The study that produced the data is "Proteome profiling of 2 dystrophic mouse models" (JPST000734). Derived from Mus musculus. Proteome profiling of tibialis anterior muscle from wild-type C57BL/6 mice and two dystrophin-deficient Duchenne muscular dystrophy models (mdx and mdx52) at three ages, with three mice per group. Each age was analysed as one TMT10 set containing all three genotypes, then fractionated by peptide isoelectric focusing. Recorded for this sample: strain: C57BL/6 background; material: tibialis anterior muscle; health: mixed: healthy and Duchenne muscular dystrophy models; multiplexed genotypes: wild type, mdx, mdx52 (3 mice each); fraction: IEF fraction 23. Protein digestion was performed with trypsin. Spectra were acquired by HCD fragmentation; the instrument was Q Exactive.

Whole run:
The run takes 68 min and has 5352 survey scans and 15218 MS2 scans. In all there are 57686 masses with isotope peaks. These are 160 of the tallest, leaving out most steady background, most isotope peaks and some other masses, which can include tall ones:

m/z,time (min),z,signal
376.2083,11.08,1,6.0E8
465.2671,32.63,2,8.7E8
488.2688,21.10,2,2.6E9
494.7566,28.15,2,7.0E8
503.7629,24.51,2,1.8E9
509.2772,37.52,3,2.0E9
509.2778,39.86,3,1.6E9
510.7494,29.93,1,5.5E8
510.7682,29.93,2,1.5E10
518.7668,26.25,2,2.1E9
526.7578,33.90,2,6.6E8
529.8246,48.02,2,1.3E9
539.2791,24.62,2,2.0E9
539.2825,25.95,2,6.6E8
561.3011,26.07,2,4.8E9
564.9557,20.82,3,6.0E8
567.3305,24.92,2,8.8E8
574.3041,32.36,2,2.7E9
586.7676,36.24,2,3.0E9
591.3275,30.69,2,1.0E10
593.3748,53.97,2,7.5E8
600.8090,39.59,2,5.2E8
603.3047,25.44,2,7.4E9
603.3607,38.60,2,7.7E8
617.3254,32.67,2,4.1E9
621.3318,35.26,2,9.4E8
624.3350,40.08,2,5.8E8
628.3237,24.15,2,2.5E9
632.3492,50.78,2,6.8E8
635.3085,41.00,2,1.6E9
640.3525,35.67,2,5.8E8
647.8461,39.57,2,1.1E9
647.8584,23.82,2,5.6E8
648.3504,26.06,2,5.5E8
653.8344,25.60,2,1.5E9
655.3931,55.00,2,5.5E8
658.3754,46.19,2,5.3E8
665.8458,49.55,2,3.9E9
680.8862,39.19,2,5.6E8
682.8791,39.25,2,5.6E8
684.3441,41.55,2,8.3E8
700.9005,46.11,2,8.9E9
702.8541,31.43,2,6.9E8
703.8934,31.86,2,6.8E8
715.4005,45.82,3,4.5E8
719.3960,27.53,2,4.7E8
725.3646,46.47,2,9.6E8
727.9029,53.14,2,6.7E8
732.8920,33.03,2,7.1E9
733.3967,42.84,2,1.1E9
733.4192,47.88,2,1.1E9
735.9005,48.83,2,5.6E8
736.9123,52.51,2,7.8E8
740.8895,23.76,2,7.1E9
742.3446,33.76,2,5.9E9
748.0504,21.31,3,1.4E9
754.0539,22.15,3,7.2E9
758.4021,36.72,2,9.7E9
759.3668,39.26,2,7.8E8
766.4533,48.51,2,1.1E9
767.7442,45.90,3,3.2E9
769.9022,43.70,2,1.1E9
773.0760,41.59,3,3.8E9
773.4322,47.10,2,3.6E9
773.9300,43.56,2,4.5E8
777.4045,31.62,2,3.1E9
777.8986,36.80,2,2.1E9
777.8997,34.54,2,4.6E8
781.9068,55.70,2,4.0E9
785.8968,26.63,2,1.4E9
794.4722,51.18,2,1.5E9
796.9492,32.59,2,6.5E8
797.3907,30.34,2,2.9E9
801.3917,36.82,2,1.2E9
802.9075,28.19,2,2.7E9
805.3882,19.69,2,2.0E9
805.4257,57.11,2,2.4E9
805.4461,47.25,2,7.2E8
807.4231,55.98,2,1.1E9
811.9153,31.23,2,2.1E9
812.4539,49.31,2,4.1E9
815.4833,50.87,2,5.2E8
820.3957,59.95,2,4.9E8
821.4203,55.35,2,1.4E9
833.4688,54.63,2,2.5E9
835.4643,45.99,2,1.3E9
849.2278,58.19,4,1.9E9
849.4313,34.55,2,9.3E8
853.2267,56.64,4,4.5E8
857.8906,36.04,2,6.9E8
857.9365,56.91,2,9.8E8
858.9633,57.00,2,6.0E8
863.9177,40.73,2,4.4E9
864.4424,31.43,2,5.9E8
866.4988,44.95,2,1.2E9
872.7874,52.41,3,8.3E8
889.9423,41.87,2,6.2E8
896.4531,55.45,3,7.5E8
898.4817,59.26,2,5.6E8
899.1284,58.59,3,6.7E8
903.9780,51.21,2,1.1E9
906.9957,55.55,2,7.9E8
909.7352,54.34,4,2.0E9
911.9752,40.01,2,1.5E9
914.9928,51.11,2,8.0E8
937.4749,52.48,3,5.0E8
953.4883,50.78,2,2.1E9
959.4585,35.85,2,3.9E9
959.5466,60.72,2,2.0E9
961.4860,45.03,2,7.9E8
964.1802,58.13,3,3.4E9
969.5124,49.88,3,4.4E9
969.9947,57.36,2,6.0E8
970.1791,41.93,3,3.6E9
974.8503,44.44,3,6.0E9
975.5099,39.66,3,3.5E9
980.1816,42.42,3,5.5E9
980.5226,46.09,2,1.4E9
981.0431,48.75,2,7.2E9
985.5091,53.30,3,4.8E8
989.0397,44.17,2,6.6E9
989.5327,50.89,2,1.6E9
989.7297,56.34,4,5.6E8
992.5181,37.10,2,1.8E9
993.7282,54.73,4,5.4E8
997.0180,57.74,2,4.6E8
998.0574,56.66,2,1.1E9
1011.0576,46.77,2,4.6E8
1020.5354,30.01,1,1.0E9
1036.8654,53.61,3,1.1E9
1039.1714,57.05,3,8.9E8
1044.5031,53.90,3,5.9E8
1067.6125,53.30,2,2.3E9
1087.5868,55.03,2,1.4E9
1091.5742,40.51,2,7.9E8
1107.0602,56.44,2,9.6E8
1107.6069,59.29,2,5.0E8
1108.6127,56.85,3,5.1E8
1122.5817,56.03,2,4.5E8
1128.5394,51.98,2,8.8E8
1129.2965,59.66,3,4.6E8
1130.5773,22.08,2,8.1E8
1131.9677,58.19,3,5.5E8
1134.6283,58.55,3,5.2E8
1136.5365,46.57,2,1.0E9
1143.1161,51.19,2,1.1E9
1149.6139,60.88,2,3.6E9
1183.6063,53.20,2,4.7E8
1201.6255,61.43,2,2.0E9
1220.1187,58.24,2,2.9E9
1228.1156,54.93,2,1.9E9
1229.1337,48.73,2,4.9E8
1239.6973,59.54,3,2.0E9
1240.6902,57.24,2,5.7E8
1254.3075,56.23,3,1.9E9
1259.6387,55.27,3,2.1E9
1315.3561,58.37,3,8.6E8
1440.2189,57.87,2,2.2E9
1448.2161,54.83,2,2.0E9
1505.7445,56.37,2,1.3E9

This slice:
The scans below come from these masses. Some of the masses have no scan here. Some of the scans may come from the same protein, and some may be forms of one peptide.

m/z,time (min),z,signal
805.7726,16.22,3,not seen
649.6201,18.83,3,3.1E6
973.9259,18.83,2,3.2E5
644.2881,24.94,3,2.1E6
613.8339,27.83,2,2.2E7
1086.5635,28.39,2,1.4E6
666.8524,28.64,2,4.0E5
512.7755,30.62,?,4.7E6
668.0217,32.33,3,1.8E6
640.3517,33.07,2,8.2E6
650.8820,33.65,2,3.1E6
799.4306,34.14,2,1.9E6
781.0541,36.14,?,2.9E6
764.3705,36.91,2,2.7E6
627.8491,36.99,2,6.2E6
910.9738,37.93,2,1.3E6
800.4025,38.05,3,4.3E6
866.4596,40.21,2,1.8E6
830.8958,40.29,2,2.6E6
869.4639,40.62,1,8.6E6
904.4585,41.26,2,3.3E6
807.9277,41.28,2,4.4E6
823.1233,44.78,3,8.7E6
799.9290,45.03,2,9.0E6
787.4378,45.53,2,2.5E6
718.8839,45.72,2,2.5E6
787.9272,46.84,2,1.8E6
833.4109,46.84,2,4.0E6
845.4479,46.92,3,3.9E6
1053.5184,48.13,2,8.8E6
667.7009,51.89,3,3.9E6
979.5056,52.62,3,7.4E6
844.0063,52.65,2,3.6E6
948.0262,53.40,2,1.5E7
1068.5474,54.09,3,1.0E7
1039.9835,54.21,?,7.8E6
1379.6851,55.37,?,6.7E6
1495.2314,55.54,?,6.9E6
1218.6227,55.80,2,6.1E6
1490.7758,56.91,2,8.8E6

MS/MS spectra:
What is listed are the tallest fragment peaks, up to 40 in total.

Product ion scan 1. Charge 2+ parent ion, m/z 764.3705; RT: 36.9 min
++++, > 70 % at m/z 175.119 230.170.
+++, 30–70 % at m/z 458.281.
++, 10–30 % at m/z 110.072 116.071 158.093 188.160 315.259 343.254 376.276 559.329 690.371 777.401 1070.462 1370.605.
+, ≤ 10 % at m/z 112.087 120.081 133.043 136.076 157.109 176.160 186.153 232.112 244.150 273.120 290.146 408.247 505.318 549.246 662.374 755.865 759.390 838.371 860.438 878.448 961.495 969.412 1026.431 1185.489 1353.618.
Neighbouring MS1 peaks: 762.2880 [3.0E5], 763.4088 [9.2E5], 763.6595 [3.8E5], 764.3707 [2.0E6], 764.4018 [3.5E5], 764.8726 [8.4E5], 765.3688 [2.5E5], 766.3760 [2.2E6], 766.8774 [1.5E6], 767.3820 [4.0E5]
Labelled peaks: 175.119 y1 +R | 290.146 y2 +D | 549.246 y4 +C[+57.0215]V | 838.371 y7 +STT | 969.412 y8 +M | 1070.462 y9 +T | 1185.489 y10 +D | 343.254 b1 +[+229.1629]-L | 458.281 b2 +D | 559.329 b3 +T | 690.371 b4 +M | 777.401 b5 +S | 878.448 b6 +T | 1353.618 b10 | 157.109 y1-H2O | 158.093 y1-NH3 | 273.120 y2-NH3 | 759.390 b5-H2O | 860.438 b6-H2O | 961.495 b7-H2O | 315.259 a1 | 662.374 a4 | 755.865 p-NH3(2+) | 112.087 imm(R-NH3) | 133.043 imm(C(cam)) | 230.170 whole tag
What it could be:
1) [+229.1629]-LDTMSTTC[+57.0215]VDR | very high
Source protein: Nuclear cap-binding protein subunit 1 (Ncbp1, Q3UYV9)

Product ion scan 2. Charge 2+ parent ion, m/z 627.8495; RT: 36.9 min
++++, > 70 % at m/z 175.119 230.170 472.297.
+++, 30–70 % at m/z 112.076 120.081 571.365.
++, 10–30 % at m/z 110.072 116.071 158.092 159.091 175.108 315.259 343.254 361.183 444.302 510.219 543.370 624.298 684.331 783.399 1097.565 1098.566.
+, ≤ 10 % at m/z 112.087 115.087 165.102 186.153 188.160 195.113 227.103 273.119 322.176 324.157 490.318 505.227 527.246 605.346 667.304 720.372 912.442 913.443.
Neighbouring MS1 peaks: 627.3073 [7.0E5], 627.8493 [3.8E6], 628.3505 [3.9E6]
Labelled peaks: 175.119 y1 +R | 361.183 y3 +AD | 684.331 y6 +PPE | 783.399 y7 +V | 912.442 y8 +E | 343.254 b1 +[+229.1629]-L | 472.297 b2 +E | 571.365 b3 +V | 158.092 y1-NH3 | 273.119 y2-NH3 | 667.304 y6-NH3 | 315.259 a1 | 444.302 a2 | 543.370 a3 | 195.113 internal PP | 227.103 internal PE | 324.157 internal PPE | 510.219 internal PPEAD | 112.087 imm(R-NH3) | 230.170 whole tag | 913.443 y8 isotope
What it could be:
1) [+229.1629]-LEVPPEADR | very high
Source protein: Tenascin XB (Tnxb, A0A5F8MPH8)

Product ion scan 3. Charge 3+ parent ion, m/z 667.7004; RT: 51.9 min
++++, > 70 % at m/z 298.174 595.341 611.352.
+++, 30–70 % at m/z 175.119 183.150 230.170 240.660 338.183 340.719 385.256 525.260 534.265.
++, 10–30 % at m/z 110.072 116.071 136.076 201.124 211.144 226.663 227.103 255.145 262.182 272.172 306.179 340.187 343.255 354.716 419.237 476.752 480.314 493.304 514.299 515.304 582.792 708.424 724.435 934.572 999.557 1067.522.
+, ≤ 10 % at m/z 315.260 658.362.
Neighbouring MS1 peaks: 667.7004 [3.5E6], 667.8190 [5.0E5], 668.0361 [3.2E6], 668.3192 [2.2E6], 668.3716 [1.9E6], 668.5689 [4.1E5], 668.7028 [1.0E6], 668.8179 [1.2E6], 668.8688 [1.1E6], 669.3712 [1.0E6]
Labelled peaks: 175.119 y1 +R | 272.172 y2 +P | 385.256 y3 +I | 514.299 y4 +E | 611.352 y5 +P | 306.179 y5(2+) | 724.435 y6 +L | 934.572 y8 +PI | 343.255 b1 +[+229.1629]-L | 480.314 b2 +H | 240.660 b2(2+) | 595.341 b3 +D | 298.174 b3(2+) | 708.424 b4 +I | 354.716 b4(2+) | 419.237 b5(2+) +E | 476.752 b6(2+) +D | 1067.522 b7 +D | 534.265 b7(2+) | 582.792 b8(2+) +P | 255.145 y2-NH3 | 525.260 b7-H2O(2+) | 315.260 a1 | 183.150 internal PI-CO | 211.144 internal PI | 227.103 internal PE | 340.187 internal LPE | 110.072 imm(H) | 230.170 whole tag
What it could be:
1) [+229.1629]-LHDIEDDPILPEIPR | very high
Source protein: Cytosolic phospholipase A2 epsilon (Pla2g4e, Q50L42)

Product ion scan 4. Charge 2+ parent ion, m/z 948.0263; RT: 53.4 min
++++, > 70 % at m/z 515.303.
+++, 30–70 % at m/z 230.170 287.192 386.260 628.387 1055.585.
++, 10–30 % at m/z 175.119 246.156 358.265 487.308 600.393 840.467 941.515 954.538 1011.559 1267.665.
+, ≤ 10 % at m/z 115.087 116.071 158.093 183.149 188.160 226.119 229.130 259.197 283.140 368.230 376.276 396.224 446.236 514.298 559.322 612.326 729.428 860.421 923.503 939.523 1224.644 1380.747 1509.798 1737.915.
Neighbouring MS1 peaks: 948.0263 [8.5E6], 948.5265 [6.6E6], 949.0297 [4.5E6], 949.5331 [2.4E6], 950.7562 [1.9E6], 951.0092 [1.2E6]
Labelled peaks: 175.119 y1 +R | 246.156 y2 +A | 446.236 y4 +AE | 559.322 y5 +I | 729.428 y7 +GL | 954.538 y9 +PQ | 1055.585 y10 +T | 1267.665 y12 +PD | 1380.747 y13 +L | 1509.798 y14 +E | 287.192 b1 +[+229.1629]-G | 386.260 b2 +V | 515.303 b3 +E | 628.387 b4 +L | 840.467 b6 +PD | 941.515 b7 +T | 158.093 y1-NH3 | 229.130 y2-NH3 | 923.503 b7-H2O | 259.197 a1 | 358.265 a2 | 487.308 a3 | 600.393 a4 | 226.119 internal PQ | 283.140 internal PQG | 396.224 internal PQGL | 230.170 whole tag
What it could be:
1) [+229.1629]-GVELPDTPQGLIAEAR | very high
Source protein: Endoglin (Eng, Q63961)

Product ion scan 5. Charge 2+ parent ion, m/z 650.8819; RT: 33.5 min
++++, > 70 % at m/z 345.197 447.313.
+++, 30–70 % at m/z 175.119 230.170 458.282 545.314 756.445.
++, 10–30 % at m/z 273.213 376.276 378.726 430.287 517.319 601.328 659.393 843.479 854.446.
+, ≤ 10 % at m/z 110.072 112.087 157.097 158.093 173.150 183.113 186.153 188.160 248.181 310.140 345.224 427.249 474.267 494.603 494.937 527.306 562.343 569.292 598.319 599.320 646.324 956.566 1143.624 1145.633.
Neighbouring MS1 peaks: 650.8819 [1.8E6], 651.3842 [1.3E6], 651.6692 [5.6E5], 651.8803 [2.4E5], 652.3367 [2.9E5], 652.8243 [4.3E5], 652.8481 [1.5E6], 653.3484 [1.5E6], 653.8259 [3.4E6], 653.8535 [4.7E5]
Labelled peaks: 376.276 y1 +K[+229.1629] | 447.313 y2 +A | 562.343 y3 +N[+0.9840] | 659.393 y4 +P | 756.445 y5 +P | 378.726 y5(2+) | 843.479 y6 +S | 956.566 y7 +L | 345.197 b1 +[+229.1629]-D | 458.282 b2 +L | 545.314 b3 +S | 854.446 b6 +PPN[+0.9840] | 527.306 b3-H2O | 430.287 a2 | 517.319 a3 | 310.140 internal PPN[+0.9840] | 230.170 whole tag
What it could be:
1) [+229.1629]-DLSPPN[+0.9840]AK[+229.1629] | very high
Source protein: Myosin light chain kinase 2, skeletal/cardiac muscle (Mylk2, Q8VCR8)

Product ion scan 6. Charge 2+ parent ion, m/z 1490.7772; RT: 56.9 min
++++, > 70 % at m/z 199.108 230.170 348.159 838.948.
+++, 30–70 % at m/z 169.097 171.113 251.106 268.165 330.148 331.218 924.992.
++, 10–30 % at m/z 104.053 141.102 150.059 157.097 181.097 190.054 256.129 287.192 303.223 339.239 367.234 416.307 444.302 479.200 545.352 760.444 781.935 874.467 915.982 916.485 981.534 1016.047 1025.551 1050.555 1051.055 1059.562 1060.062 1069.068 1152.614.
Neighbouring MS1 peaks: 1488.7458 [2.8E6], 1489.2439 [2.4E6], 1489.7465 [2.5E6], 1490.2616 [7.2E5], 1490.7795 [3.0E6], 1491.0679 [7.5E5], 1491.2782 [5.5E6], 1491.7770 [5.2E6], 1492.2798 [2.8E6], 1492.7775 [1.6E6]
Labelled peaks: 150.059 y1 +M | 251.106 y2 +T | 348.159 y3 +P | 479.200 y4 +M | 331.218 b1 +[+229.1629]-T | 444.302 b2 +I | 545.352 b3 +T | 760.444 b5 +SQ | 874.467 b11(2+) | 924.992 b12(2+) +T | 981.534 b13(2+) +L | 1152.614 b17(2+) | 330.148 y3-H2O | 915.982 b12-H2O(2+) | 916.485 b12-NH3(2+) | 1016.047 b14-H2O(2+) | 1059.562 b15-H2O(2+) | 1060.062 b15-NH3(2+) | 303.223 a1 | 416.307 a2 | 141.102 internal PA-CO | 169.097 internal PA | 171.113 internal AV | 181.097 internal PT-H2O | 199.108 internal PT | 256.129 internal SPA | 268.165 internal PAV | 367.234 internal PAVV | 104.053 imm(M) | 230.170 whole tag
What it could be:
1) [+229.1629]-TITSQWK[+229.1629]EEDATLSSPAVVMPTM | very high
Source protein: Methylmalonate-semialdehyde/malonate-semialdehyde dehydrogenase [acylating], mitochondrial (Aldh6a1, Q9EQ20)

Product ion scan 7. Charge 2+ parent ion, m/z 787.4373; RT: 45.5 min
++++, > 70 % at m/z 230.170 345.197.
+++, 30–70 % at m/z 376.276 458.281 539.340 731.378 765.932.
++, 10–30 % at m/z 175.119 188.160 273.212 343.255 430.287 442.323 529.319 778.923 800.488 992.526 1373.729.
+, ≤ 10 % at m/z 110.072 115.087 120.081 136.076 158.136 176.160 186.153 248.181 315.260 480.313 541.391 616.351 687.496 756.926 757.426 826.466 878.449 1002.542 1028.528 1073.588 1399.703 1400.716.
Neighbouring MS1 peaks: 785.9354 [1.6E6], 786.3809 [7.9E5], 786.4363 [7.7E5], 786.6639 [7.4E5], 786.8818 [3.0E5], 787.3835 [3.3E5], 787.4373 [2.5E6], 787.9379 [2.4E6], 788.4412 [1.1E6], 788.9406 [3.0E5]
Labelled peaks: 376.276 y1 +K[+229.1629] | 539.340 y2 +Y | 345.197 b1 +[+229.1629]-D | 458.281 b2 +I | 529.319 b3 +A | 616.351 b4 +S | 731.378 b5 +D | 878.449 b6 +F | 430.287 a2 | 120.081 imm(F) | 136.076 imm(Y) | 230.170 whole tag
What it could be:
1) [+229.1629]-DIASDFRYK[+229.1629] as its M+1 isotope | high
Source protein: Nebulin-related-anchoring protein (Nrap, Q80XB4)

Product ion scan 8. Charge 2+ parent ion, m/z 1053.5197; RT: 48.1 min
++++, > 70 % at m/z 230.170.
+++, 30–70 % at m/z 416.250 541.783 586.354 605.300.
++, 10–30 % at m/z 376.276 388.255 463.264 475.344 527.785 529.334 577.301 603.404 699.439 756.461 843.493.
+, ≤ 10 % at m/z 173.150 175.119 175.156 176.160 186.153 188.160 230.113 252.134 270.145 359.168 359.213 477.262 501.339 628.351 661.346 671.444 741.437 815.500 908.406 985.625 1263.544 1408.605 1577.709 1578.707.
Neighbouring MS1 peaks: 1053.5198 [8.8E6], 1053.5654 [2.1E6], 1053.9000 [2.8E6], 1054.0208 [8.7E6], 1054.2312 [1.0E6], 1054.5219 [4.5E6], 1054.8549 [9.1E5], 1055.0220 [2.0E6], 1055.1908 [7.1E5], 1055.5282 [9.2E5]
Labelled peaks: 175.119 y1 +R | 605.300 y5 | 908.406 y8 +TSD | 1263.544 y11 +PEE | 1577.709 y15 | 416.250 b1 +[+229.1629]-W | 529.334 b2 +L | 586.354 b3 +G | 699.439 b4 +L | 756.461 b5 +G | 843.493 b6 +S | 359.168 y3-NH3 | 388.255 a1 | 501.339 a2 | 671.444 a4 | 815.500 a6 | 230.113 internal TQ | 230.170 whole tag | 1578.707 y15 isotope
What it could be:
1) [+229.1629]-WLGLGSPEETSDTQNSR | very high
Source protein: Paxillin (Pxn, A0A1D5RMM8)

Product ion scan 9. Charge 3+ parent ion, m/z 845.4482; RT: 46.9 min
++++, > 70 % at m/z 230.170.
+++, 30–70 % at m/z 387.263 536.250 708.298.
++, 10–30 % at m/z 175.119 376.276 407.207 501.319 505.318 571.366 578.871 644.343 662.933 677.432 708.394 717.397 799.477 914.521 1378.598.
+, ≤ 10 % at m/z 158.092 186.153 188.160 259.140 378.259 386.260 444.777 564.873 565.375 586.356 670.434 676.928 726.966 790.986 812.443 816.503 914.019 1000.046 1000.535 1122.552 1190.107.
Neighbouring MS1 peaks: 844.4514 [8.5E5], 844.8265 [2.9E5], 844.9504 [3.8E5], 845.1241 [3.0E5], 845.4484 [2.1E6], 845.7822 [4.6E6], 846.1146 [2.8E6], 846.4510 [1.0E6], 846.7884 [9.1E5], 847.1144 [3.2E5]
Labelled peaks: 175.119 y1 +R | 407.207 y3 +MT | 536.250 y4 +E | 708.298 y6 +GD | 1378.598 y12 | 571.366 b2 +[+229.1629]-IK[+100.0160] | 670.434 b3 +V | 799.477 b4 +E | 578.871 b5(2+) +K[+229.1629] | 676.928 b7(2+) +PV | 790.986 b9(2+) +VE | 914.019 b11(2+) +MD | 1000.046 b13(2+) +GD | 158.092 y1-NH3 | 259.140 y2-NH3 | 230.170 whole tag | 677.432 b7(2+) isotope | 914.521 b11(2+) isotope
What it could be:
1) [+229.1629]-IK[+100.0160]VEK[+229.1629]PVVEMDGDEMTR | high
Source protein: Isocitrate dehydrogenase [NADP], mitochondrial (Idh2, P54071)

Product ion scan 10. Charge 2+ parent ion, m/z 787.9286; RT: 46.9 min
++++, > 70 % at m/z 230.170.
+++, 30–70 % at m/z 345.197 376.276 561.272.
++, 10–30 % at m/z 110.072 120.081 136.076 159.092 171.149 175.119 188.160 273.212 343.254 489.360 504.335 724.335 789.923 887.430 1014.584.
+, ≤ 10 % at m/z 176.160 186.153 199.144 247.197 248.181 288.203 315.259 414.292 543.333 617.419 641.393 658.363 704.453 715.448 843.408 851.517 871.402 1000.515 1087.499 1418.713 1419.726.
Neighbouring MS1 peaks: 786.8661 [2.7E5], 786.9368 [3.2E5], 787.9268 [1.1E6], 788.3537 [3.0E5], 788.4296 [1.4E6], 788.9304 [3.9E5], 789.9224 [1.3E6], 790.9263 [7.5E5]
Labelled peaks: 376.276 y1 +K[+229.1629] | 489.360 y2 +L | 617.419 y3 +Q | 704.453 y4 +S | 851.517 y5 +F | 1014.584 y6 +Y | 345.197 b1 +[+229.1629]-N[+0.9840] | 561.272 b3 +TD | 724.335 b4 +Y | 871.402 b5 +F | 843.408 a5 | 120.081 imm(F) | 136.076 imm(Y) | 230.170 whole tag
What it could be:
1) [+229.1629]-N[+0.9840]TDYFSQLK[+229.1629] | very high
Source protein: Cytosolic 5'-nucleotidase 3A (Nt5c3a, Q9D020)

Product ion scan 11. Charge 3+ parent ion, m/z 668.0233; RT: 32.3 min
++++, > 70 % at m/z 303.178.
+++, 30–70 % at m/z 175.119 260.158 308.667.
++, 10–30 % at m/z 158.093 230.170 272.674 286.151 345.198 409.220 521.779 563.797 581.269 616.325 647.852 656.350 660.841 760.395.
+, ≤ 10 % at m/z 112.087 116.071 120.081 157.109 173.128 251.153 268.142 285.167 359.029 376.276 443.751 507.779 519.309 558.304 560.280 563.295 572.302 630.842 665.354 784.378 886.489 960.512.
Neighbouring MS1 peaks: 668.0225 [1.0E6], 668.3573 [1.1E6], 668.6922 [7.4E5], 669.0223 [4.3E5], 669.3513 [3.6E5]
Labelled peaks: 175.119 y1 +R | 303.178 y2 +Q | 560.280 y5 +AAD | 760.395 y7 +SL | 960.512 y9 +TV | 345.198 b1 +[+229.1629]-D | 251.153 b2(2+) +R | 616.325 b3 +D | 308.667 b3(2+) | 521.779 b7(2+) | 572.302 b8(2+) +T | 665.354 b10(2+) +VS | 157.109 y1-H2O | 158.093 y1-NH3 | 285.167 y2-H2O | 286.151 y2-NH3 | 784.378 b5-NH3 | 563.295 b8-H2O(2+) | 656.350 b10-H2O(2+) | 112.087 imm(R-NH3) | 230.170 whole tag | 563.797 b8-H2O(2+) isotope
What it could be:
1) [+229.1629]-DRDGQLQTVSLAADQR | very high
Source protein: Tenascin XB (Tnxb, A0A5F8MPH8)

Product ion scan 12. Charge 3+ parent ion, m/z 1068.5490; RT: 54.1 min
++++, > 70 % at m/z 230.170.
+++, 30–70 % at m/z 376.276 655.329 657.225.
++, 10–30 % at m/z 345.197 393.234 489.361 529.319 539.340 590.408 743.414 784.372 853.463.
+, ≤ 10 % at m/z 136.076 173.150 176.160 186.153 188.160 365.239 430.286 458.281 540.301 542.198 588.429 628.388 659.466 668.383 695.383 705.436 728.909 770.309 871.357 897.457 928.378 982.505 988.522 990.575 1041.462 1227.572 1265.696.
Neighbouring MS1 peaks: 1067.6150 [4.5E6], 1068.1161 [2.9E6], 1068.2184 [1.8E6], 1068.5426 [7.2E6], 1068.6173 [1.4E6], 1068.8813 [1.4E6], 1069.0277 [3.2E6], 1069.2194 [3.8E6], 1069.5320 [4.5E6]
Labelled peaks: 376.276 y1 +K[+229.1629] | 489.361 y2 +L | 590.408 y3 +T | 705.436 y4 +D | 990.575 y7 +GVE | 393.234 b1 +[+229.1629]-Y | 540.301 b2 +F | 655.329 b3 +D | 784.372 b4 +E | 897.457 b5 +I | 1227.572 b8 +SQD | 365.239 a1 | 136.076 imm(Y) | 230.170 whole tag
What it could be:
1) [+229.1629]-YFDEISQDTGK[+229.1629]YC[+57.0215]FGVEDTLK[+229.1629] as its M+1 isotope | very high
Source protein: Eukaryotic peptide chain release factor subunit 1 (Etf1, Q8BWY3)

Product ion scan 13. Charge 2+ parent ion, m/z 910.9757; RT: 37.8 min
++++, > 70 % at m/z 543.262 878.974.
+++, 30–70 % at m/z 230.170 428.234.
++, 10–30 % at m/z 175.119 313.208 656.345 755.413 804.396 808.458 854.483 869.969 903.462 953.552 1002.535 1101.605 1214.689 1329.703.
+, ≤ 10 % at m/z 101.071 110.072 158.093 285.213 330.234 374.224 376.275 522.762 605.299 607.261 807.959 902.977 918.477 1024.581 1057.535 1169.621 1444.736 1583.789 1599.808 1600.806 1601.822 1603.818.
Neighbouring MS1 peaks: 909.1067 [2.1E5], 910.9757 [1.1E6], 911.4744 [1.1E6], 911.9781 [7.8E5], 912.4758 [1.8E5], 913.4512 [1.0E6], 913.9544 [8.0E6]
Labelled peaks: 175.119 y1 +R | 605.299 y6 | 804.396 y8 +AQ | 903.462 y9 +V | 1002.535 y10 +V | 1101.605 y11 +V | 1214.689 y12 +I | 1329.703 y13 +D | 1444.736 y14 +D | 607.261 b3 +[+229.1629]-M[+15.9949]DD | 918.477 b6 +IVV | 158.093 y1-NH3 | 656.345 y13-H2O(2+) | 428.234 b2-CH4SO | 543.262 b3-CH4SO | 755.413 b5-CH4SO | 854.483 b6-CH4SO | 953.552 b7-CH4SO | 1024.581 b8-CH4SO | 878.974 p-CH4SO(2+) | 101.071 imm(Q) | 230.170 whole tag
What it could be:
1) [+229.1629]-M[+15.9949]DDIVVVAQGSQASR | very high
Source protein: BLOC-1-related complex subunit 5 (Borcs5, Q9D920)

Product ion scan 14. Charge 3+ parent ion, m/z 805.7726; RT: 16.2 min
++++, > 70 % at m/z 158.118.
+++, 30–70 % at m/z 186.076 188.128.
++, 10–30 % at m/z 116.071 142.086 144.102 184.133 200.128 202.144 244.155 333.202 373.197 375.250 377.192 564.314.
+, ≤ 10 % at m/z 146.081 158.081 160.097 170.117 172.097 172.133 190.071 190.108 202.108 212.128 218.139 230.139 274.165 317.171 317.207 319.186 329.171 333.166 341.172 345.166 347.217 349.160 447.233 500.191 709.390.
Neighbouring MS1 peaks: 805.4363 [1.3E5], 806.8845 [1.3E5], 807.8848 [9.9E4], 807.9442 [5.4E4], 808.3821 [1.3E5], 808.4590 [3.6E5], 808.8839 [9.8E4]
Labelled peaks: no assignments
What it could be: unidentified

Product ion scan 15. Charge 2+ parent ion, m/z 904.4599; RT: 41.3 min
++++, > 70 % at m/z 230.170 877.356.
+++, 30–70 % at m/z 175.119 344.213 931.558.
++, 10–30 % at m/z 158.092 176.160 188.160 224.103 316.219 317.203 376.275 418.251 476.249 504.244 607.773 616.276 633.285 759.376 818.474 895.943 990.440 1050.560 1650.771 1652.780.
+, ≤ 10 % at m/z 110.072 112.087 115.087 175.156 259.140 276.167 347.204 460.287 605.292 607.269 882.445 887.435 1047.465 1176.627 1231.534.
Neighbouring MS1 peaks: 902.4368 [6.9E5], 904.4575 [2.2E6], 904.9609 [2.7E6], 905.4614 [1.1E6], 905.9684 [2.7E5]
Labelled peaks: 175.119 y1 +R | 276.167 y2 +T | 347.204 y3 +A | 460.287 y4 +L | 818.474 y8 | 931.558 y9 +I | 344.213 b1 +[+229.1629]-N | 504.244 b2 +C[+57.0215] | 633.285 b3 +E | 877.356 b5 +ED | 990.440 b6 +I | 1047.465 b7 +G | 158.092 y1-NH3 | 259.140 y2-NH3 | 316.219 a1 | 476.249 a2 | 605.292 a3 | 895.943 p-NH3(2+) | 112.087 imm(R-NH3) | 230.170 whole tag
What it could be:
1) [+229.1629]-NC[+57.0215]EEDIGTTVLATR | very high
Source protein: Pleckstrin and Sec7 domain containing 3 (Psd3, A0A1D5RMH7)

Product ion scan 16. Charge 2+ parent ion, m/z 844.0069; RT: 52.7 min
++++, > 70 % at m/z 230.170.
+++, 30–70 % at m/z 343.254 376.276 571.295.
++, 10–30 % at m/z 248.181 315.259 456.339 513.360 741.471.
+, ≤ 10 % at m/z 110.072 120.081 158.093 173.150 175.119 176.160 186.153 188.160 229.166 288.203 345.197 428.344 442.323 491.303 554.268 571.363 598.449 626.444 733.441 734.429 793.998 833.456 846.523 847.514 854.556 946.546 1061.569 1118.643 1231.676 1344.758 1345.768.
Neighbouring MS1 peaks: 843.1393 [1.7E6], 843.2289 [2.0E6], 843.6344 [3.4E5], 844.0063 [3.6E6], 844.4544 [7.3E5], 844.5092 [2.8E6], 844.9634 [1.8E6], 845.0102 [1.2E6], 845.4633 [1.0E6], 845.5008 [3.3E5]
Labelled peaks: 376.276 y1 +K[+229.1629] | 491.303 y2 +D | 833.456 y4 +NK[+100.0160] | 946.546 y5 +I | 1061.569 y6 +D | 1231.676 y8 +GI | 1344.758 y9 +I | 343.254 b1 +[+229.1629]-I | 456.339 b2 +I | 513.360 b3 +G | 626.444 b4 +I | 741.471 b5 +D | 854.556 b6 +I | 315.259 a1 | 428.344 a2 | 598.449 a4 | 230.170 whole tag | 1345.768 y9 isotope
What it could be:
1) [+229.1629]-IIGIDINK[+100.0160]DK[+229.1629] | high
Source protein: Alcohol dehydrogenase class-3 (Adh5, P28474) (or a close relative)

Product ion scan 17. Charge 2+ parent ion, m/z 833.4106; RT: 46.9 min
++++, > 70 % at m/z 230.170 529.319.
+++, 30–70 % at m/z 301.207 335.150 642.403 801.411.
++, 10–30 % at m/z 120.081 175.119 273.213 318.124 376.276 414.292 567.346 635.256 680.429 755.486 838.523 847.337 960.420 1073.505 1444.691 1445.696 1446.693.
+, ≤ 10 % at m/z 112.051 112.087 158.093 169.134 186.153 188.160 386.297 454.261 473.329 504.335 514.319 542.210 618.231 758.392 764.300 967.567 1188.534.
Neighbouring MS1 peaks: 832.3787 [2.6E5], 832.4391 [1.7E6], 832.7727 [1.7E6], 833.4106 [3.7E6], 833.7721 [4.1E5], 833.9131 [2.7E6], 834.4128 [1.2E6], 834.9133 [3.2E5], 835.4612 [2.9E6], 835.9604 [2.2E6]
Labelled peaks: 175.119 y1 +R | 335.150 y2 +C[+57.0215] | 635.256 y5 +NGE | 764.300 y6 +E | 301.207 b1 +[+229.1629]-A | 414.292 b2 +L | 529.319 b3 +D | 642.403 b4 +L | 755.486 b5 +L | 158.093 y1-NH3 | 318.124 y2-NH3 | 618.231 y5-NH3 | 847.337 y7-CH4SO | 960.420 y8-CH4SO | 1073.505 y9-CH4SO | 1188.534 y10-CH4SO | 838.523 b6-CH4SO | 967.567 b7-CH4SO | 273.213 a1 | 386.297 a2 | 801.411 p-CH4SO(2+) | 112.087 imm(R-NH3) | 230.170 whole tag
What it could be:
1) [+229.1629]-ALDLLM[+15.9949]ENGEC[+57.0215]R | very high
Source protein: Succinate dehydrogenase [ubiquinone] flavoprotein subunit, mitochondrial (Sdha, Q8K2B3)

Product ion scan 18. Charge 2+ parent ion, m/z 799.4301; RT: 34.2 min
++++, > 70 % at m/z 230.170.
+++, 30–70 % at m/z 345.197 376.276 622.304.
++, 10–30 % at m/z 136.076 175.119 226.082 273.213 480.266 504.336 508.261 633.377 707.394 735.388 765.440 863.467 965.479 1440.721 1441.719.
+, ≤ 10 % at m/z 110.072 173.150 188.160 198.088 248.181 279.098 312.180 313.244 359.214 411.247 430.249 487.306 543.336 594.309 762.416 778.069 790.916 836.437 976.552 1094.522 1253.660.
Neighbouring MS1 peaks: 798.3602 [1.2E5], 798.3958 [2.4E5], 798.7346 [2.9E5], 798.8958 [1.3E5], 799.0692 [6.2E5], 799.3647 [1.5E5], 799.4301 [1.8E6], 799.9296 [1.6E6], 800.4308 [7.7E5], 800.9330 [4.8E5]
Labelled peaks: 376.276 y1 +K[+229.1629] | 504.336 y2 +Q | 633.377 y3 +E | 762.416 y4 +E | 863.467 y5 +T | 976.552 y6 +L | 1253.660 y8 +YN | 345.197 b1 +[+229.1629]-D | 508.261 b2 +Y | 622.304 b3 +N | 735.388 b4 +L | 836.437 b5 +T | 965.479 b6 +E | 1094.522 b7 +E | 487.306 y2-NH3 | 480.266 a2 | 594.309 a3 | 707.394 a4 | 790.916 p-NH3(2+) | 136.076 imm(Y) | 230.170 whole tag
What it could be:
1) [+229.1629]-DYNLTEEQK[+229.1629] | very high
Source protein: Protein archease (Zbtb8os, Q505B7)

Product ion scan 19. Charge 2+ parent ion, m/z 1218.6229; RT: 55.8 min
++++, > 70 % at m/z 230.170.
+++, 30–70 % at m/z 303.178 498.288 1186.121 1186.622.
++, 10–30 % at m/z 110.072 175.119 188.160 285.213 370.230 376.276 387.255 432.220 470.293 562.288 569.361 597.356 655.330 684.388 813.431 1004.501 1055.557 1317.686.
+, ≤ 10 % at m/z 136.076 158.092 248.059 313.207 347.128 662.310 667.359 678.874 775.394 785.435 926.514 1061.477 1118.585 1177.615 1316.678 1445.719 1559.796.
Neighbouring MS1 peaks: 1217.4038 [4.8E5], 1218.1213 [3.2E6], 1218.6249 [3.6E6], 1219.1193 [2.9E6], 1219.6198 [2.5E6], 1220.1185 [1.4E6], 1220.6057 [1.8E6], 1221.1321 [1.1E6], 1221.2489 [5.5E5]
Labelled peaks: 175.119 y1 +R | 303.178 y2 +Q | 432.220 y3 +E | 662.310 y5 +TE | 775.394 y6 +L | 1004.501 y8 +TQ | 1316.678 y11 +AQL | 1445.719 y12 +E | 562.288 b3 +[+229.1629]-M[+15.9949]GQ | 158.092 y1-NH3 | 370.230 b2-CH4SO | 498.288 b3-CH4SO | 597.356 b4-CH4SO | 684.388 b5-CH4SO | 813.431 b6-CH4SO | 926.514 b7-CH4SO | 1055.557 b8-CH4SO | 1186.121 p-CH4SO(2+) | 230.170 whole tag | 1186.622 p-CH4SO(2+) isotope | 1317.686 y11 isotope
What it could be:
1) [+229.1629]-M[+15.9949]GQVSELEAQLTQLTEEQR as its M+1 isotope | very high
Source protein: Golgin subfamily A member 4 (Golga4, Q91VW5)

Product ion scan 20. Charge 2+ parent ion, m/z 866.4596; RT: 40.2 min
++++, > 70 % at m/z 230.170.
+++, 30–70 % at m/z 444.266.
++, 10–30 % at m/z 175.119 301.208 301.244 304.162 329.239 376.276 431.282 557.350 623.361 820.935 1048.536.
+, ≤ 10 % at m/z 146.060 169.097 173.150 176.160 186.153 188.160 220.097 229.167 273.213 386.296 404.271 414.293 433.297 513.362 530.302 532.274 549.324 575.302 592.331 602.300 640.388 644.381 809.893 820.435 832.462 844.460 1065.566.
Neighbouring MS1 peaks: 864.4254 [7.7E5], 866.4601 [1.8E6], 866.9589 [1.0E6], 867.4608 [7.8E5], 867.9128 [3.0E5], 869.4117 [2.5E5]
Labelled peaks: 175.119 y1 +R | 304.162 y2 +E | 532.274 y4 +LD | 301.208 b1 +[+229.1629]-A | 414.293 b2 +L | 513.362 b3 +V | 273.213 a1 | 386.296 a2 | 230.170 whole tag
What it could be:
1) [+229.1629]-ALVGSGASVNDLDER | moderate
Source protein: Serine/threonine-protein phosphatase 6 regulatory ankyrin repeat subunit A (Ankrd28, Q505D1), if the peptide is right

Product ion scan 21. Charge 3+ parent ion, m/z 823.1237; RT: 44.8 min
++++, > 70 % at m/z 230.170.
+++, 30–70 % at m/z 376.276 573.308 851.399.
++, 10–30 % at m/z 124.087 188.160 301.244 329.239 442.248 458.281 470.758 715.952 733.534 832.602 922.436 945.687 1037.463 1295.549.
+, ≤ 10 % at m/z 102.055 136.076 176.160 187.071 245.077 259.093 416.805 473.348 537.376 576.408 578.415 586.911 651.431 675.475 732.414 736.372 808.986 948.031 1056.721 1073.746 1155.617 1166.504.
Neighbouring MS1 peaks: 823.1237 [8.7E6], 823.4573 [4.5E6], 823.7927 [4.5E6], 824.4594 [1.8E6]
Labelled peaks: 376.276 y1 +K[+229.1629] | 733.534 y2 +K[+229.1629] | 832.602 y3 +V | 416.805 y3(2+) | 945.687 y4 +L | 473.348 y4(2+) | 1073.746 y5 +Q | 537.376 y5(2+) | 586.911 y6(2+) +V | 651.431 y7(2+) +E | 715.952 y8(2+) +E | 808.986 y10(2+) +AD | 948.031 y12(2+) +YD | 329.239 b1 +[+229.1629]-V | 458.281 b2 +E | 573.308 b3 +D | 736.372 b4 +Y | 851.399 b5 +D | 922.436 b6 +A | 1037.463 b7 +D | 1166.504 b8 +E | 1295.549 b9 +E | 1056.721 y5-NH3 | 301.244 a1 | 187.071 internal DA | 245.077 internal ED | 259.093 internal EE | 102.055 imm(E) | 136.076 imm(Y) | 230.170 whole tag
What it could be:
1) [+229.1629]-VEDYDADEEVQLVK[+229.1629]K[+229.1629] | very high
Source protein: Basal cell adhesion molecule (Bcam, Q9R069)

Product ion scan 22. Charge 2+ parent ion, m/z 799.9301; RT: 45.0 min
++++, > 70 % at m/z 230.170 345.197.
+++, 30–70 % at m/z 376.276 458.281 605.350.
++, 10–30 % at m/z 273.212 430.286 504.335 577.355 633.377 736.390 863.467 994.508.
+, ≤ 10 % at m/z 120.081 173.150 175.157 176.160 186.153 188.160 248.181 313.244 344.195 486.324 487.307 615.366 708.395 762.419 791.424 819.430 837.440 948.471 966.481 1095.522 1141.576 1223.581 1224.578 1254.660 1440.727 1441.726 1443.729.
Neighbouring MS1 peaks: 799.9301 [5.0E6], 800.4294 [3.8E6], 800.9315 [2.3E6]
Labelled peaks: 376.276 y1 +K[+229.1629] | 504.335 y2 +Q | 633.377 y3 +E | 762.419 y4 +E | 863.467 y5 +T | 994.508 y6 +M | 1141.576 y7 +F | 1254.660 y8 +I | 345.197 b1 +[+229.1629]-D | 458.281 b2 +I | 605.350 b3 +F | 736.390 b4 +M | 837.440 b5 +T | 966.481 b6 +E | 1095.522 b7 +E | 1223.581 b8 +Q | 486.324 y2-H2O | 487.307 y2-NH3 | 615.366 y3-H2O | 819.430 b5-H2O | 948.471 b6-H2O | 430.286 a2 | 577.355 a3 | 708.395 a4 | 120.081 imm(F) | 230.170 whole tag | 1224.578 b8 isotope
What it could be:
1) [+229.1629]-DIFMTEEQK[+229.1629] | very high
Source protein: Sodium channel protein type 4 subunit alpha (Scn4a, Q9ER60) (or a close relative)

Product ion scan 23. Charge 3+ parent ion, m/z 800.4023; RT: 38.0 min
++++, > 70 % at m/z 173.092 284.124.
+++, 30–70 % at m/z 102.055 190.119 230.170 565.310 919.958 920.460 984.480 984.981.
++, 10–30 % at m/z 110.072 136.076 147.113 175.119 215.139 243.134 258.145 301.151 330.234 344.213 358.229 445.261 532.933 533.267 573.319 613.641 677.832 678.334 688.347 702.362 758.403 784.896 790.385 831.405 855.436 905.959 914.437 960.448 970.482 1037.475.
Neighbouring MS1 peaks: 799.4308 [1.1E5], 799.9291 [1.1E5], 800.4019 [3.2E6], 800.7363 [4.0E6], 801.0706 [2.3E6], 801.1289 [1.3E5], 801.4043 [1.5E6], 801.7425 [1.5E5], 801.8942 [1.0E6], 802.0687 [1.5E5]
Labelled peaks: no assignments
What it could be: no confident match
Part of the spectrum fits: [+229.1629]-NTQDFSDINYR, 2+, precursor 801.39. Ions: 175.119 y1 | 445.261 b2 | 565.310 y4 | 573.319 b3 | 688.347 b4 | 914.437 y7 | 1037.475 b7

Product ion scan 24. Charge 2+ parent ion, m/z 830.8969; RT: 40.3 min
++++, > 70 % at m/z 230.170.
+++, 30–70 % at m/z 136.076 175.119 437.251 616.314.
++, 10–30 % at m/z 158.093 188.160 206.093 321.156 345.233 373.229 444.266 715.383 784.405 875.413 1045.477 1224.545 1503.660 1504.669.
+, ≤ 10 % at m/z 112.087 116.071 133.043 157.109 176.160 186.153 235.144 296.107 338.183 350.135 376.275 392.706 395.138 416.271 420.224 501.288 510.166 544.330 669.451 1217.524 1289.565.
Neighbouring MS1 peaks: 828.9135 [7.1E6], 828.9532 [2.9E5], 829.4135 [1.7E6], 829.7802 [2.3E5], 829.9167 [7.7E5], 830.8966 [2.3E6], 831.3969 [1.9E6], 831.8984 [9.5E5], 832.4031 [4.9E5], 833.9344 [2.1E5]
Labelled peaks: 175.119 y1 +R | 338.183 y2 +Y | 437.251 y3 +V | 1045.477 y8 | 1217.524 y10 +GD | 373.229 b1 +[+229.1629]-E[+14.0157] | 444.266 b2 +A | 501.288 b3 +G | 616.314 b4 +D | 715.383 b5 +V | 875.413 b6 +C[+57.0215] | 1224.545 b9 +YAD | 157.109 y1-H2O | 158.093 y1-NH3 | 321.156 y2-NH3 | 420.224 y3-NH3 | 345.233 a1 | 416.271 a2 | 350.135 internal YAD | 395.138 internal C[+57.0215]YA | 510.166 internal C[+57.0215]YAD | 112.087 imm(R-NH3) | 133.043 imm(C(cam)) | 136.076 imm(Y) | 230.170 whole tag
What it could be:
1) [+229.1629]-E[+14.0157]AGDVC[+57.0215]YADVYR | high
Source protein: Serine/arginine-rich splicing factor 1 (Srsf1, Q6PDM2)

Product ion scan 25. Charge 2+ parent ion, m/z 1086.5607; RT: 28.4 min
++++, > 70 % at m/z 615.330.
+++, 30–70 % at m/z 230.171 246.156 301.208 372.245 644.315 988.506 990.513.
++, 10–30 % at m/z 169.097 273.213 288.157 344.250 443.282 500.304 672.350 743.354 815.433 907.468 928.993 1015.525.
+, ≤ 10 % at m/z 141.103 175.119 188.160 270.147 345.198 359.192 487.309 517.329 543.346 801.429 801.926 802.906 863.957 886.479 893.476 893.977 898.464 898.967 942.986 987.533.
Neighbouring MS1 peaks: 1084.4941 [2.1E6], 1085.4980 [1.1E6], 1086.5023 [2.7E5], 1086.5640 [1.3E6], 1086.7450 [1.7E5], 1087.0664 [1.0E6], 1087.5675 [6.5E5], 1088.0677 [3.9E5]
Labelled peaks: 288.157 y3 +PAT | 359.192 y4 +A | 301.208 b1 +[+229.1629]-A | 372.245 b2 +A | 443.282 b3 +A | 500.304 b4 +G | 615.330 b5 +D | 672.350 b6 +G | 815.433 b13(2+) | 863.957 b14(2+) +P | 907.468 b15(2+) +S | 942.986 b16(2+) +A | 270.147 y3-H2O | 898.464 b15-H2O(2+) | 898.967 b15-NH3(2+) | 273.213 a1 | 344.250 a2 | 141.103 internal AP-CO | 169.097 internal AP | 487.309 internal EK[+229.1629] | 230.171 whole tag
What it could be:
1) [+229.1629]-AAAGDGPSASEK[+229.1629]EPSAPAT | very high
Source protein: Myosin light chain kinase 2, skeletal/cardiac muscle (Mylk2, Q8VCR8)

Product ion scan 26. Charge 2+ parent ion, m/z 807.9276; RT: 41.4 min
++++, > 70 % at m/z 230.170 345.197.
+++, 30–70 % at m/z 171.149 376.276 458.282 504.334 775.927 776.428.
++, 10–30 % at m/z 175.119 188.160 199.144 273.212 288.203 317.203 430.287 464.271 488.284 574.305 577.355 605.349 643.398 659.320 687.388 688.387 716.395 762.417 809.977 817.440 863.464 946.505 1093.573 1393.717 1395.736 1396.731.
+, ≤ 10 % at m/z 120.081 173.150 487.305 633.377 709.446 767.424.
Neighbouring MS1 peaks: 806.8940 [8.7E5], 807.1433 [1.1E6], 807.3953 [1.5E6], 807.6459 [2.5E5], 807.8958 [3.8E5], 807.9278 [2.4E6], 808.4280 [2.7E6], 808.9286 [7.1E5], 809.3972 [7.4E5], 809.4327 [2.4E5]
Relative to scan 22, this peptide measures about 15.99 Da heavier. Shared peaks include scan 22's b1, b2, b3, y1, y2, y3, y4 and y5.
Labelled peaks: 376.276 y1 +K[+229.1629] | 504.334 y2 +Q | 633.377 y3 +E | 762.417 y4 +E | 863.464 y5 +T | 345.197 b1 +[+229.1629]-D | 458.282 b2 +I | 605.349 b3 +F | 487.305 y2-NH3 | 946.505 y6-CH4SO | 1093.573 y7-CH4SO | 688.387 b4-CH4SO | 317.203 a1 | 430.287 a2 | 577.355 a3 | 775.927 p-CH4SO(2+) | 120.081 imm(F) | 230.170 whole tag | 776.428 p-CH4SO(2+) isotope
What it could be:
1) [+229.1629]-DIFM[+15.9949]TEEQK[+229.1629] | very high
Source protein: Sodium channel protein type 4 subunit alpha (Scn4a, Q9ER60) (or a close relative)

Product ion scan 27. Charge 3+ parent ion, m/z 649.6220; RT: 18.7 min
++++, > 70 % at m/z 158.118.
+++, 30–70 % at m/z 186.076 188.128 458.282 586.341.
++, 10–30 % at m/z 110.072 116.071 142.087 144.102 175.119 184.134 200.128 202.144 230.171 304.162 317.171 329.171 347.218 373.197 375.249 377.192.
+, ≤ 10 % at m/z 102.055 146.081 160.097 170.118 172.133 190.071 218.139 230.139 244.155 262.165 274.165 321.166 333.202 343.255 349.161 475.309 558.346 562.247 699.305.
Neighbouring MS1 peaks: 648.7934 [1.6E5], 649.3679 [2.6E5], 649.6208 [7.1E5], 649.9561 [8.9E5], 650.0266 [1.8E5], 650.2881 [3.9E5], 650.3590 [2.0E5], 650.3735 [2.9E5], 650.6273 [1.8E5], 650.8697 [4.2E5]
Labelled peaks: 175.119 y1 +R | 304.162 y2 +E | 562.247 y4 +EE | 699.305 y5 +H | 343.255 b1 +[+229.1629]-L | 458.282 b2 +D | 586.341 b3 +Q | 558.346 a3 | 102.055 imm(E) | 110.072 imm(H) | 230.171 whole tag
What it could be:
1) [+229.1629]-LDQPM[+15.9949]C[+57.0215]EEHEEER | very high
Source protein: Tripartite motif-containing 55 (Trim55, G3X8Y1)

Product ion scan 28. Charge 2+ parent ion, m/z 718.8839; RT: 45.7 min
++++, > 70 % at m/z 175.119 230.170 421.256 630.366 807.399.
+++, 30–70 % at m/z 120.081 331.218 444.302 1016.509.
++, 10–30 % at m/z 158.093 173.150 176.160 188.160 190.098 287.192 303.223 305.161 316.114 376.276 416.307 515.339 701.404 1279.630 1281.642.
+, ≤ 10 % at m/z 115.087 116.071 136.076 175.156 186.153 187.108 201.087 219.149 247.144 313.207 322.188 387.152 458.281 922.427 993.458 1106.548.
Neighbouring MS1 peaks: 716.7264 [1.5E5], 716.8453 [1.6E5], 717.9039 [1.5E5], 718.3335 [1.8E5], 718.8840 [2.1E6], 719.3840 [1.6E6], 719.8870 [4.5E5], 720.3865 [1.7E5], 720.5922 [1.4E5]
Labelled peaks: 175.119 y1 +R | 322.188 y2 +F | 421.256 y3 +V | 807.399 y7 | 922.427 y8 +D | 993.458 y9 +A | 1106.548 y10 +L | 331.218 b1 +[+229.1629]-T | 444.302 b2 +L | 515.339 b3 +A | 630.366 b4 +D | 701.404 b5 +A | 1016.509 b8 +E[+14.0157]GD | 158.093 y1-NH3 | 305.161 y2-NH3 | 303.223 a1 | 416.307 a2 | 201.087 internal E[+14.0157]G | 219.149 internal VF-CO | 247.144 internal VF | 316.114 internal E[+14.0157]GD | 387.152 internal DAE[+14.0157]G | 120.081 imm(F) | 230.170 whole tag
What it could be:
1) [+229.1629]-TLADAE[+14.0157]GDVFR | moderate
2) [+229.1629]-TLADAEGD[+14.0157]VFR | very low
The site of the modification is ambiguous.
Source protein: Methylmalonate-semialdehyde/malonate-semialdehyde dehydrogenase [acylating], mitochondrial (Aldh6a1, Q9EQ20)

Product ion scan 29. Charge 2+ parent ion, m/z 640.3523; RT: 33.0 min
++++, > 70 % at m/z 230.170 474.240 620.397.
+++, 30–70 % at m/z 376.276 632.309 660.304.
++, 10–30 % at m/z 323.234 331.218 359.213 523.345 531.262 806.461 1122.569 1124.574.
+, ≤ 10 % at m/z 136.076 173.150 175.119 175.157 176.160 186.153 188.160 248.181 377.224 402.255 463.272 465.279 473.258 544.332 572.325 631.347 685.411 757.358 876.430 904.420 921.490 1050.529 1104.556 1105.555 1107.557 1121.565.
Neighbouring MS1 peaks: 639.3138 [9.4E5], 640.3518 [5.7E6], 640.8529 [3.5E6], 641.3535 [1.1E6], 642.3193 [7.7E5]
Labelled peaks: 376.276 y1 +K[+229.1629] | 523.345 y2 +F | 620.397 y3 +P | 806.461 y5 +GE | 921.490 y6 +D | 359.213 b1 +[+229.1629]-E | 474.240 b2 +D | 531.262 b3 +G | 660.304 b4 +E | 757.358 b5 +P | 904.420 b6 +F | 331.218 a1 | 632.309 a4 | 876.430 a6 | 631.347 p-H2O(2+) | 230.170 whole tag
What it could be:
1) [+229.1629]-EDGEPFK[+229.1629] | very high
Source protein: Nebulin-related-anchoring protein (Nrap, Q80XB4)

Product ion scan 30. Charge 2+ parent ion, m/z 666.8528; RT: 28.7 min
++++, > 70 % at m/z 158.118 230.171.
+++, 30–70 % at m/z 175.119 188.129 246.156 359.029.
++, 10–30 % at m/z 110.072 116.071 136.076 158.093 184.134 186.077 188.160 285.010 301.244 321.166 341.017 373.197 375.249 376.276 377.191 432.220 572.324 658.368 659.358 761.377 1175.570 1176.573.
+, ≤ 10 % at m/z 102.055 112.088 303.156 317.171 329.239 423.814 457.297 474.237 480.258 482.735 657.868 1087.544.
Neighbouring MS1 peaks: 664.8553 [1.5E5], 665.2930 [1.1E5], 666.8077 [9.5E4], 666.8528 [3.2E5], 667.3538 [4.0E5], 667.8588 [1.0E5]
Labelled peaks: 175.119 y1 +R | 246.156 y2 +A | 432.220 y4 +GE | 761.377 y7 +SLE | 329.239 b1 +[+229.1629]-V | 457.297 b2 +Q | 572.324 b3 +D | 659.358 b4 +S | 1087.544 b8 | 158.093 y1-NH3 | 301.244 a1 | 102.055 imm(E) | 112.088 imm(R-NH3) | 230.171 whole tag
What it could be:
1) [+229.1629]-VQDSLEGEAR | very high
Source protein: Prolyl endopeptidase (Prep, Q9QUR6)

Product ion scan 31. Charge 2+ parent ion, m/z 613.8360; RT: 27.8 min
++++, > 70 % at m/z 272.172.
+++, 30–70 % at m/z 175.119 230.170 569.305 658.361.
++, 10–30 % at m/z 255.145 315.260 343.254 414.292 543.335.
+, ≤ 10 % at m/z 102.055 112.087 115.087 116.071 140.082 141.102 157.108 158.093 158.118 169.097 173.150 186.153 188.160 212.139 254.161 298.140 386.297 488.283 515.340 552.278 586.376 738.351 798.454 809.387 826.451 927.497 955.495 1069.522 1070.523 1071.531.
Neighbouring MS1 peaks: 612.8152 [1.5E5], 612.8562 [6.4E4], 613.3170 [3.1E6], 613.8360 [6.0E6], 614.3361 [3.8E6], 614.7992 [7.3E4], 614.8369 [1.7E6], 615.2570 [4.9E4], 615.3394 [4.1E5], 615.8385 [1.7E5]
Labelled peaks: 175.119 y1 +R | 272.172 y2 +P | 569.305 y5 +PAE | 343.254 b1 +[+229.1629]-L | 414.292 b2 +A | 543.335 b3 +E | 658.361 b4 +D | 826.451 b6 +PA | 955.495 b7 +E | 157.108 y1-H2O | 158.093 y1-NH3 | 254.161 y2-H2O | 255.145 y2-NH3 | 552.278 y5-NH3 | 315.260 a1 | 386.297 a2 | 515.340 a3 | 798.454 a6 | 927.497 a7 | 141.102 internal PA-CO | 169.097 internal PA | 298.140 internal PAE | 102.055 imm(E) | 112.087 imm(R-NH3) | 230.170 whole tag
What it could be:
1) [+229.1629]-LAEDPAEPR | very high
Source protein: ATP-sensitive inward rectifier potassium channel 11 (Kcnj11, Q61743)

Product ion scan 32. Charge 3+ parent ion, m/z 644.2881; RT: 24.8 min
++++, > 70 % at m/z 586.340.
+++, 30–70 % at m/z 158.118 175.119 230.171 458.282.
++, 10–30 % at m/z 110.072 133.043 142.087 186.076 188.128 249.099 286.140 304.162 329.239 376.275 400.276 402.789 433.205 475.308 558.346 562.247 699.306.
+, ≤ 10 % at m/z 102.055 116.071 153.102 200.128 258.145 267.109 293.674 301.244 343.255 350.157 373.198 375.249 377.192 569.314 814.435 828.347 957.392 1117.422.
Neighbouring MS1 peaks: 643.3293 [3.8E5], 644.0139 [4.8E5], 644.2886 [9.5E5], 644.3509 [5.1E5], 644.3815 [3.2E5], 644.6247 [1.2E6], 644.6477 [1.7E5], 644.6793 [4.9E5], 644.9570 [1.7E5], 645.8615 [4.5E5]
Against scan 27, this peptide measures about 16.00 Da lighter. Shared peaks include that scan's b1, b2, b3, y1, y2, y4 and y5.
Labelled peaks: 175.119 y1 +R | 304.162 y2 +E | 433.205 y3 +E | 562.247 y4 +E | 699.306 y5 +H | 350.157 y5(2+) | 828.347 y6 +E | 957.392 y7 +E | 1117.422 y8 +C[+57.0215] | 343.255 b1 +[+229.1629]-L | 458.282 b2 +D | 586.340 b3 +Q | 814.435 b5 +PM | 569.314 b3-NH3 | 558.346 a3 | 249.099 internal EH-H2O | 267.109 internal EH | 102.055 imm(E) | 110.072 imm(H) | 133.043 imm(C(cam)) | 230.171 whole tag
What it could be:
1) [+229.1629]-LDQPMC[+57.0215]EEHEEER | very high
Source protein: Tripartite motif-containing 55 (Trim55, G3X8Y1)

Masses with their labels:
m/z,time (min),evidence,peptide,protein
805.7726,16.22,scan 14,unknown,-
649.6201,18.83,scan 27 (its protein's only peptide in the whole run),[+229.1629]-LDQPM[+15.9949]C[+57.0215]EEHEEER,Trim55 (rests on one peptide)
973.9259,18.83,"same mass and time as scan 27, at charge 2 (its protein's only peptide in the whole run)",[+229.1629]-LDQPM[+15.9949]C[+57.0215]EEHEEER,Trim55 (rests on one peptide)
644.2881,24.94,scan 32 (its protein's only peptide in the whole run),[+229.1629]-LDQPMC[+57.0215]EEHEEER,Trim55 (rests on one peptide)
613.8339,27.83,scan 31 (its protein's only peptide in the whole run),[+229.1629]-LAEDPAEPR,Kcnj11 (rests on one peptide)
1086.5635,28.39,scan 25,[+229.1629]-AAAGDGPSASEK[+229.1629]EPSAPAT,Mylk2
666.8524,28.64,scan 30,[+229.1629]-VQDSLEGEAR,Prep
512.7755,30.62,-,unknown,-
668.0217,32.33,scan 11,[+229.1629]-DRDGQLQTVSLAADQR,Tnxb
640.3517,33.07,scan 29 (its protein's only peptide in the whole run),[+229.1629]-EDGEPFK[+229.1629],Nrap (rests on one peptide)
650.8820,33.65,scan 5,[+229.1629]-DLSPPN[+0.9840]AK[+229.1629],Mylk2
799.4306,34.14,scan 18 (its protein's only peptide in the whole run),[+229.1629]-DYNLTEEQK[+229.1629],Zbtb8os (rests on one peptide)
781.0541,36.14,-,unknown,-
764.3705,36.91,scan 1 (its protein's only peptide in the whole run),[+229.1629]-LDTMSTTC[+57.0215]VDR,Ncbp1 (rests on one peptide)
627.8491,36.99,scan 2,[+229.1629]-LEVPPEADR,Tnxb
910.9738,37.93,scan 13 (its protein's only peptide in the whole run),[+229.1629]-M[+15.9949]DDIVVVAQGSQASR,Borcs5 (rests on one peptide)
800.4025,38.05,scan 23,unknown,-
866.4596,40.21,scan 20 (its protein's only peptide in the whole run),[+229.1629]-ALVGSGASVNDLDER (uncertain),"Ankrd28, if the peptide is right (rests on one peptide)"
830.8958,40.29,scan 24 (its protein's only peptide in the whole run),[+229.1629]-E[+14.0157]AGDVC[+57.0215]YADVYR,Srsf1 (rests on one peptide)
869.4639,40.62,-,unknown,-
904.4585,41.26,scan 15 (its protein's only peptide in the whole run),[+229.1629]-NC[+57.0215]EEDIGTTVLATR,Psd3 (rests on one peptide)
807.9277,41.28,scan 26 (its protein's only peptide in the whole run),[+229.1629]-DIFM[+15.9949]TEEQK[+229.1629],Scn4a (or a close relative) (rests on one peptide)
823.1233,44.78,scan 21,[+229.1629]-VEDYDADEEVQLVK[+229.1629]K[+229.1629],Bcam
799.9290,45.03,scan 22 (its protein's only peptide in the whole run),[+229.1629]-DIFMTEEQK[+229.1629],Scn4a (or a close relative) (rests on one peptide)
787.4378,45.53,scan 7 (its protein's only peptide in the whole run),[+229.1629]-DIASDFRYK[+229.1629] as its M+1 isotope,Nrap (rests on one peptide)
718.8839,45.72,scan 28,[+229.1629]-TLADAE[+14.0157]GDVFR (site uncertain),Aldh6a1
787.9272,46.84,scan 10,[+229.1629]-N[+0.9840]TDYFSQLK[+229.1629],Nt5c3a
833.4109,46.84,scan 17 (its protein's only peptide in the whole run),[+229.1629]-ALDLLM[+15.9949]ENGEC[+57.0215]R,Sdha (rests on one peptide)
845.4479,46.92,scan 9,[+229.1629]-IK[+100.0160]VEK[+229.1629]PVVEMDGDEMTR,Idh2
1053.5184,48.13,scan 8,[+229.1629]-WLGLGSPEETSDTQNSR,Pxn
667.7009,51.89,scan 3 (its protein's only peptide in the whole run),[+229.1629]-LHDIEDDPILPEIPR,Pla2g4e (rests on one peptide)
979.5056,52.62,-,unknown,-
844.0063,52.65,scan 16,[+229.1629]-IIGIDINK[+100.0160]DK[+229.1629],Adh5 (or a close relative)
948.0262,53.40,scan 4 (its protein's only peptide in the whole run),[+229.1629]-GVELPDTPQGLIAEAR,Eng (rests on one peptide)
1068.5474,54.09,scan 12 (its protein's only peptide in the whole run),[+229.1629]-YFDEISQDTGK[+229.1629]YC[+57.0215]FGVEDTLK[+229.1629] as its M+1 isotope,Etf1 (rests on one peptide)
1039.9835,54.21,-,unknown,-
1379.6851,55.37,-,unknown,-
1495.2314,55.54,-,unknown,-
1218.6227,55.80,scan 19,[+229.1629]-M[+15.9949]GQVSELEAQLTQLTEEQR as its M+1 isotope,Golga4
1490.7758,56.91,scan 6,[+229.1629]-TITSQWK[+229.1629]EEDATLSSPAVVMPTM,Aldh6a1

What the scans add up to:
- Scans 2 and 11: 2 peptides of Tenascin XB (Tnxb, A0A5F8MPH8). These scans cover residues 871-879 and 3601-3616 of its 4356 residues.
- Scans 5 and 25: 2 peptides of Myosin light chain kinase 2, skeletal/cardiac muscle (Mylk2, Q8VCR8). These scans cover residues 23-41 and 44-51 of its 613 residues.
- Scans 6 and 28: 2 peptides of Methylmalonate-semialdehyde/malonate-semialdehyde dehydrogenase [acylating], mitochondrial (Aldh6a1, Q9EQ20). These scans cover residues 130-140 and 511-533 of its 535 residues.
- Scans 7 and 29: 2 peptides of Nebulin-related-anchoring protein (Nrap, Q80XB4). These scans cover residues 90-96 and 1541-1549 of its 1728 residues.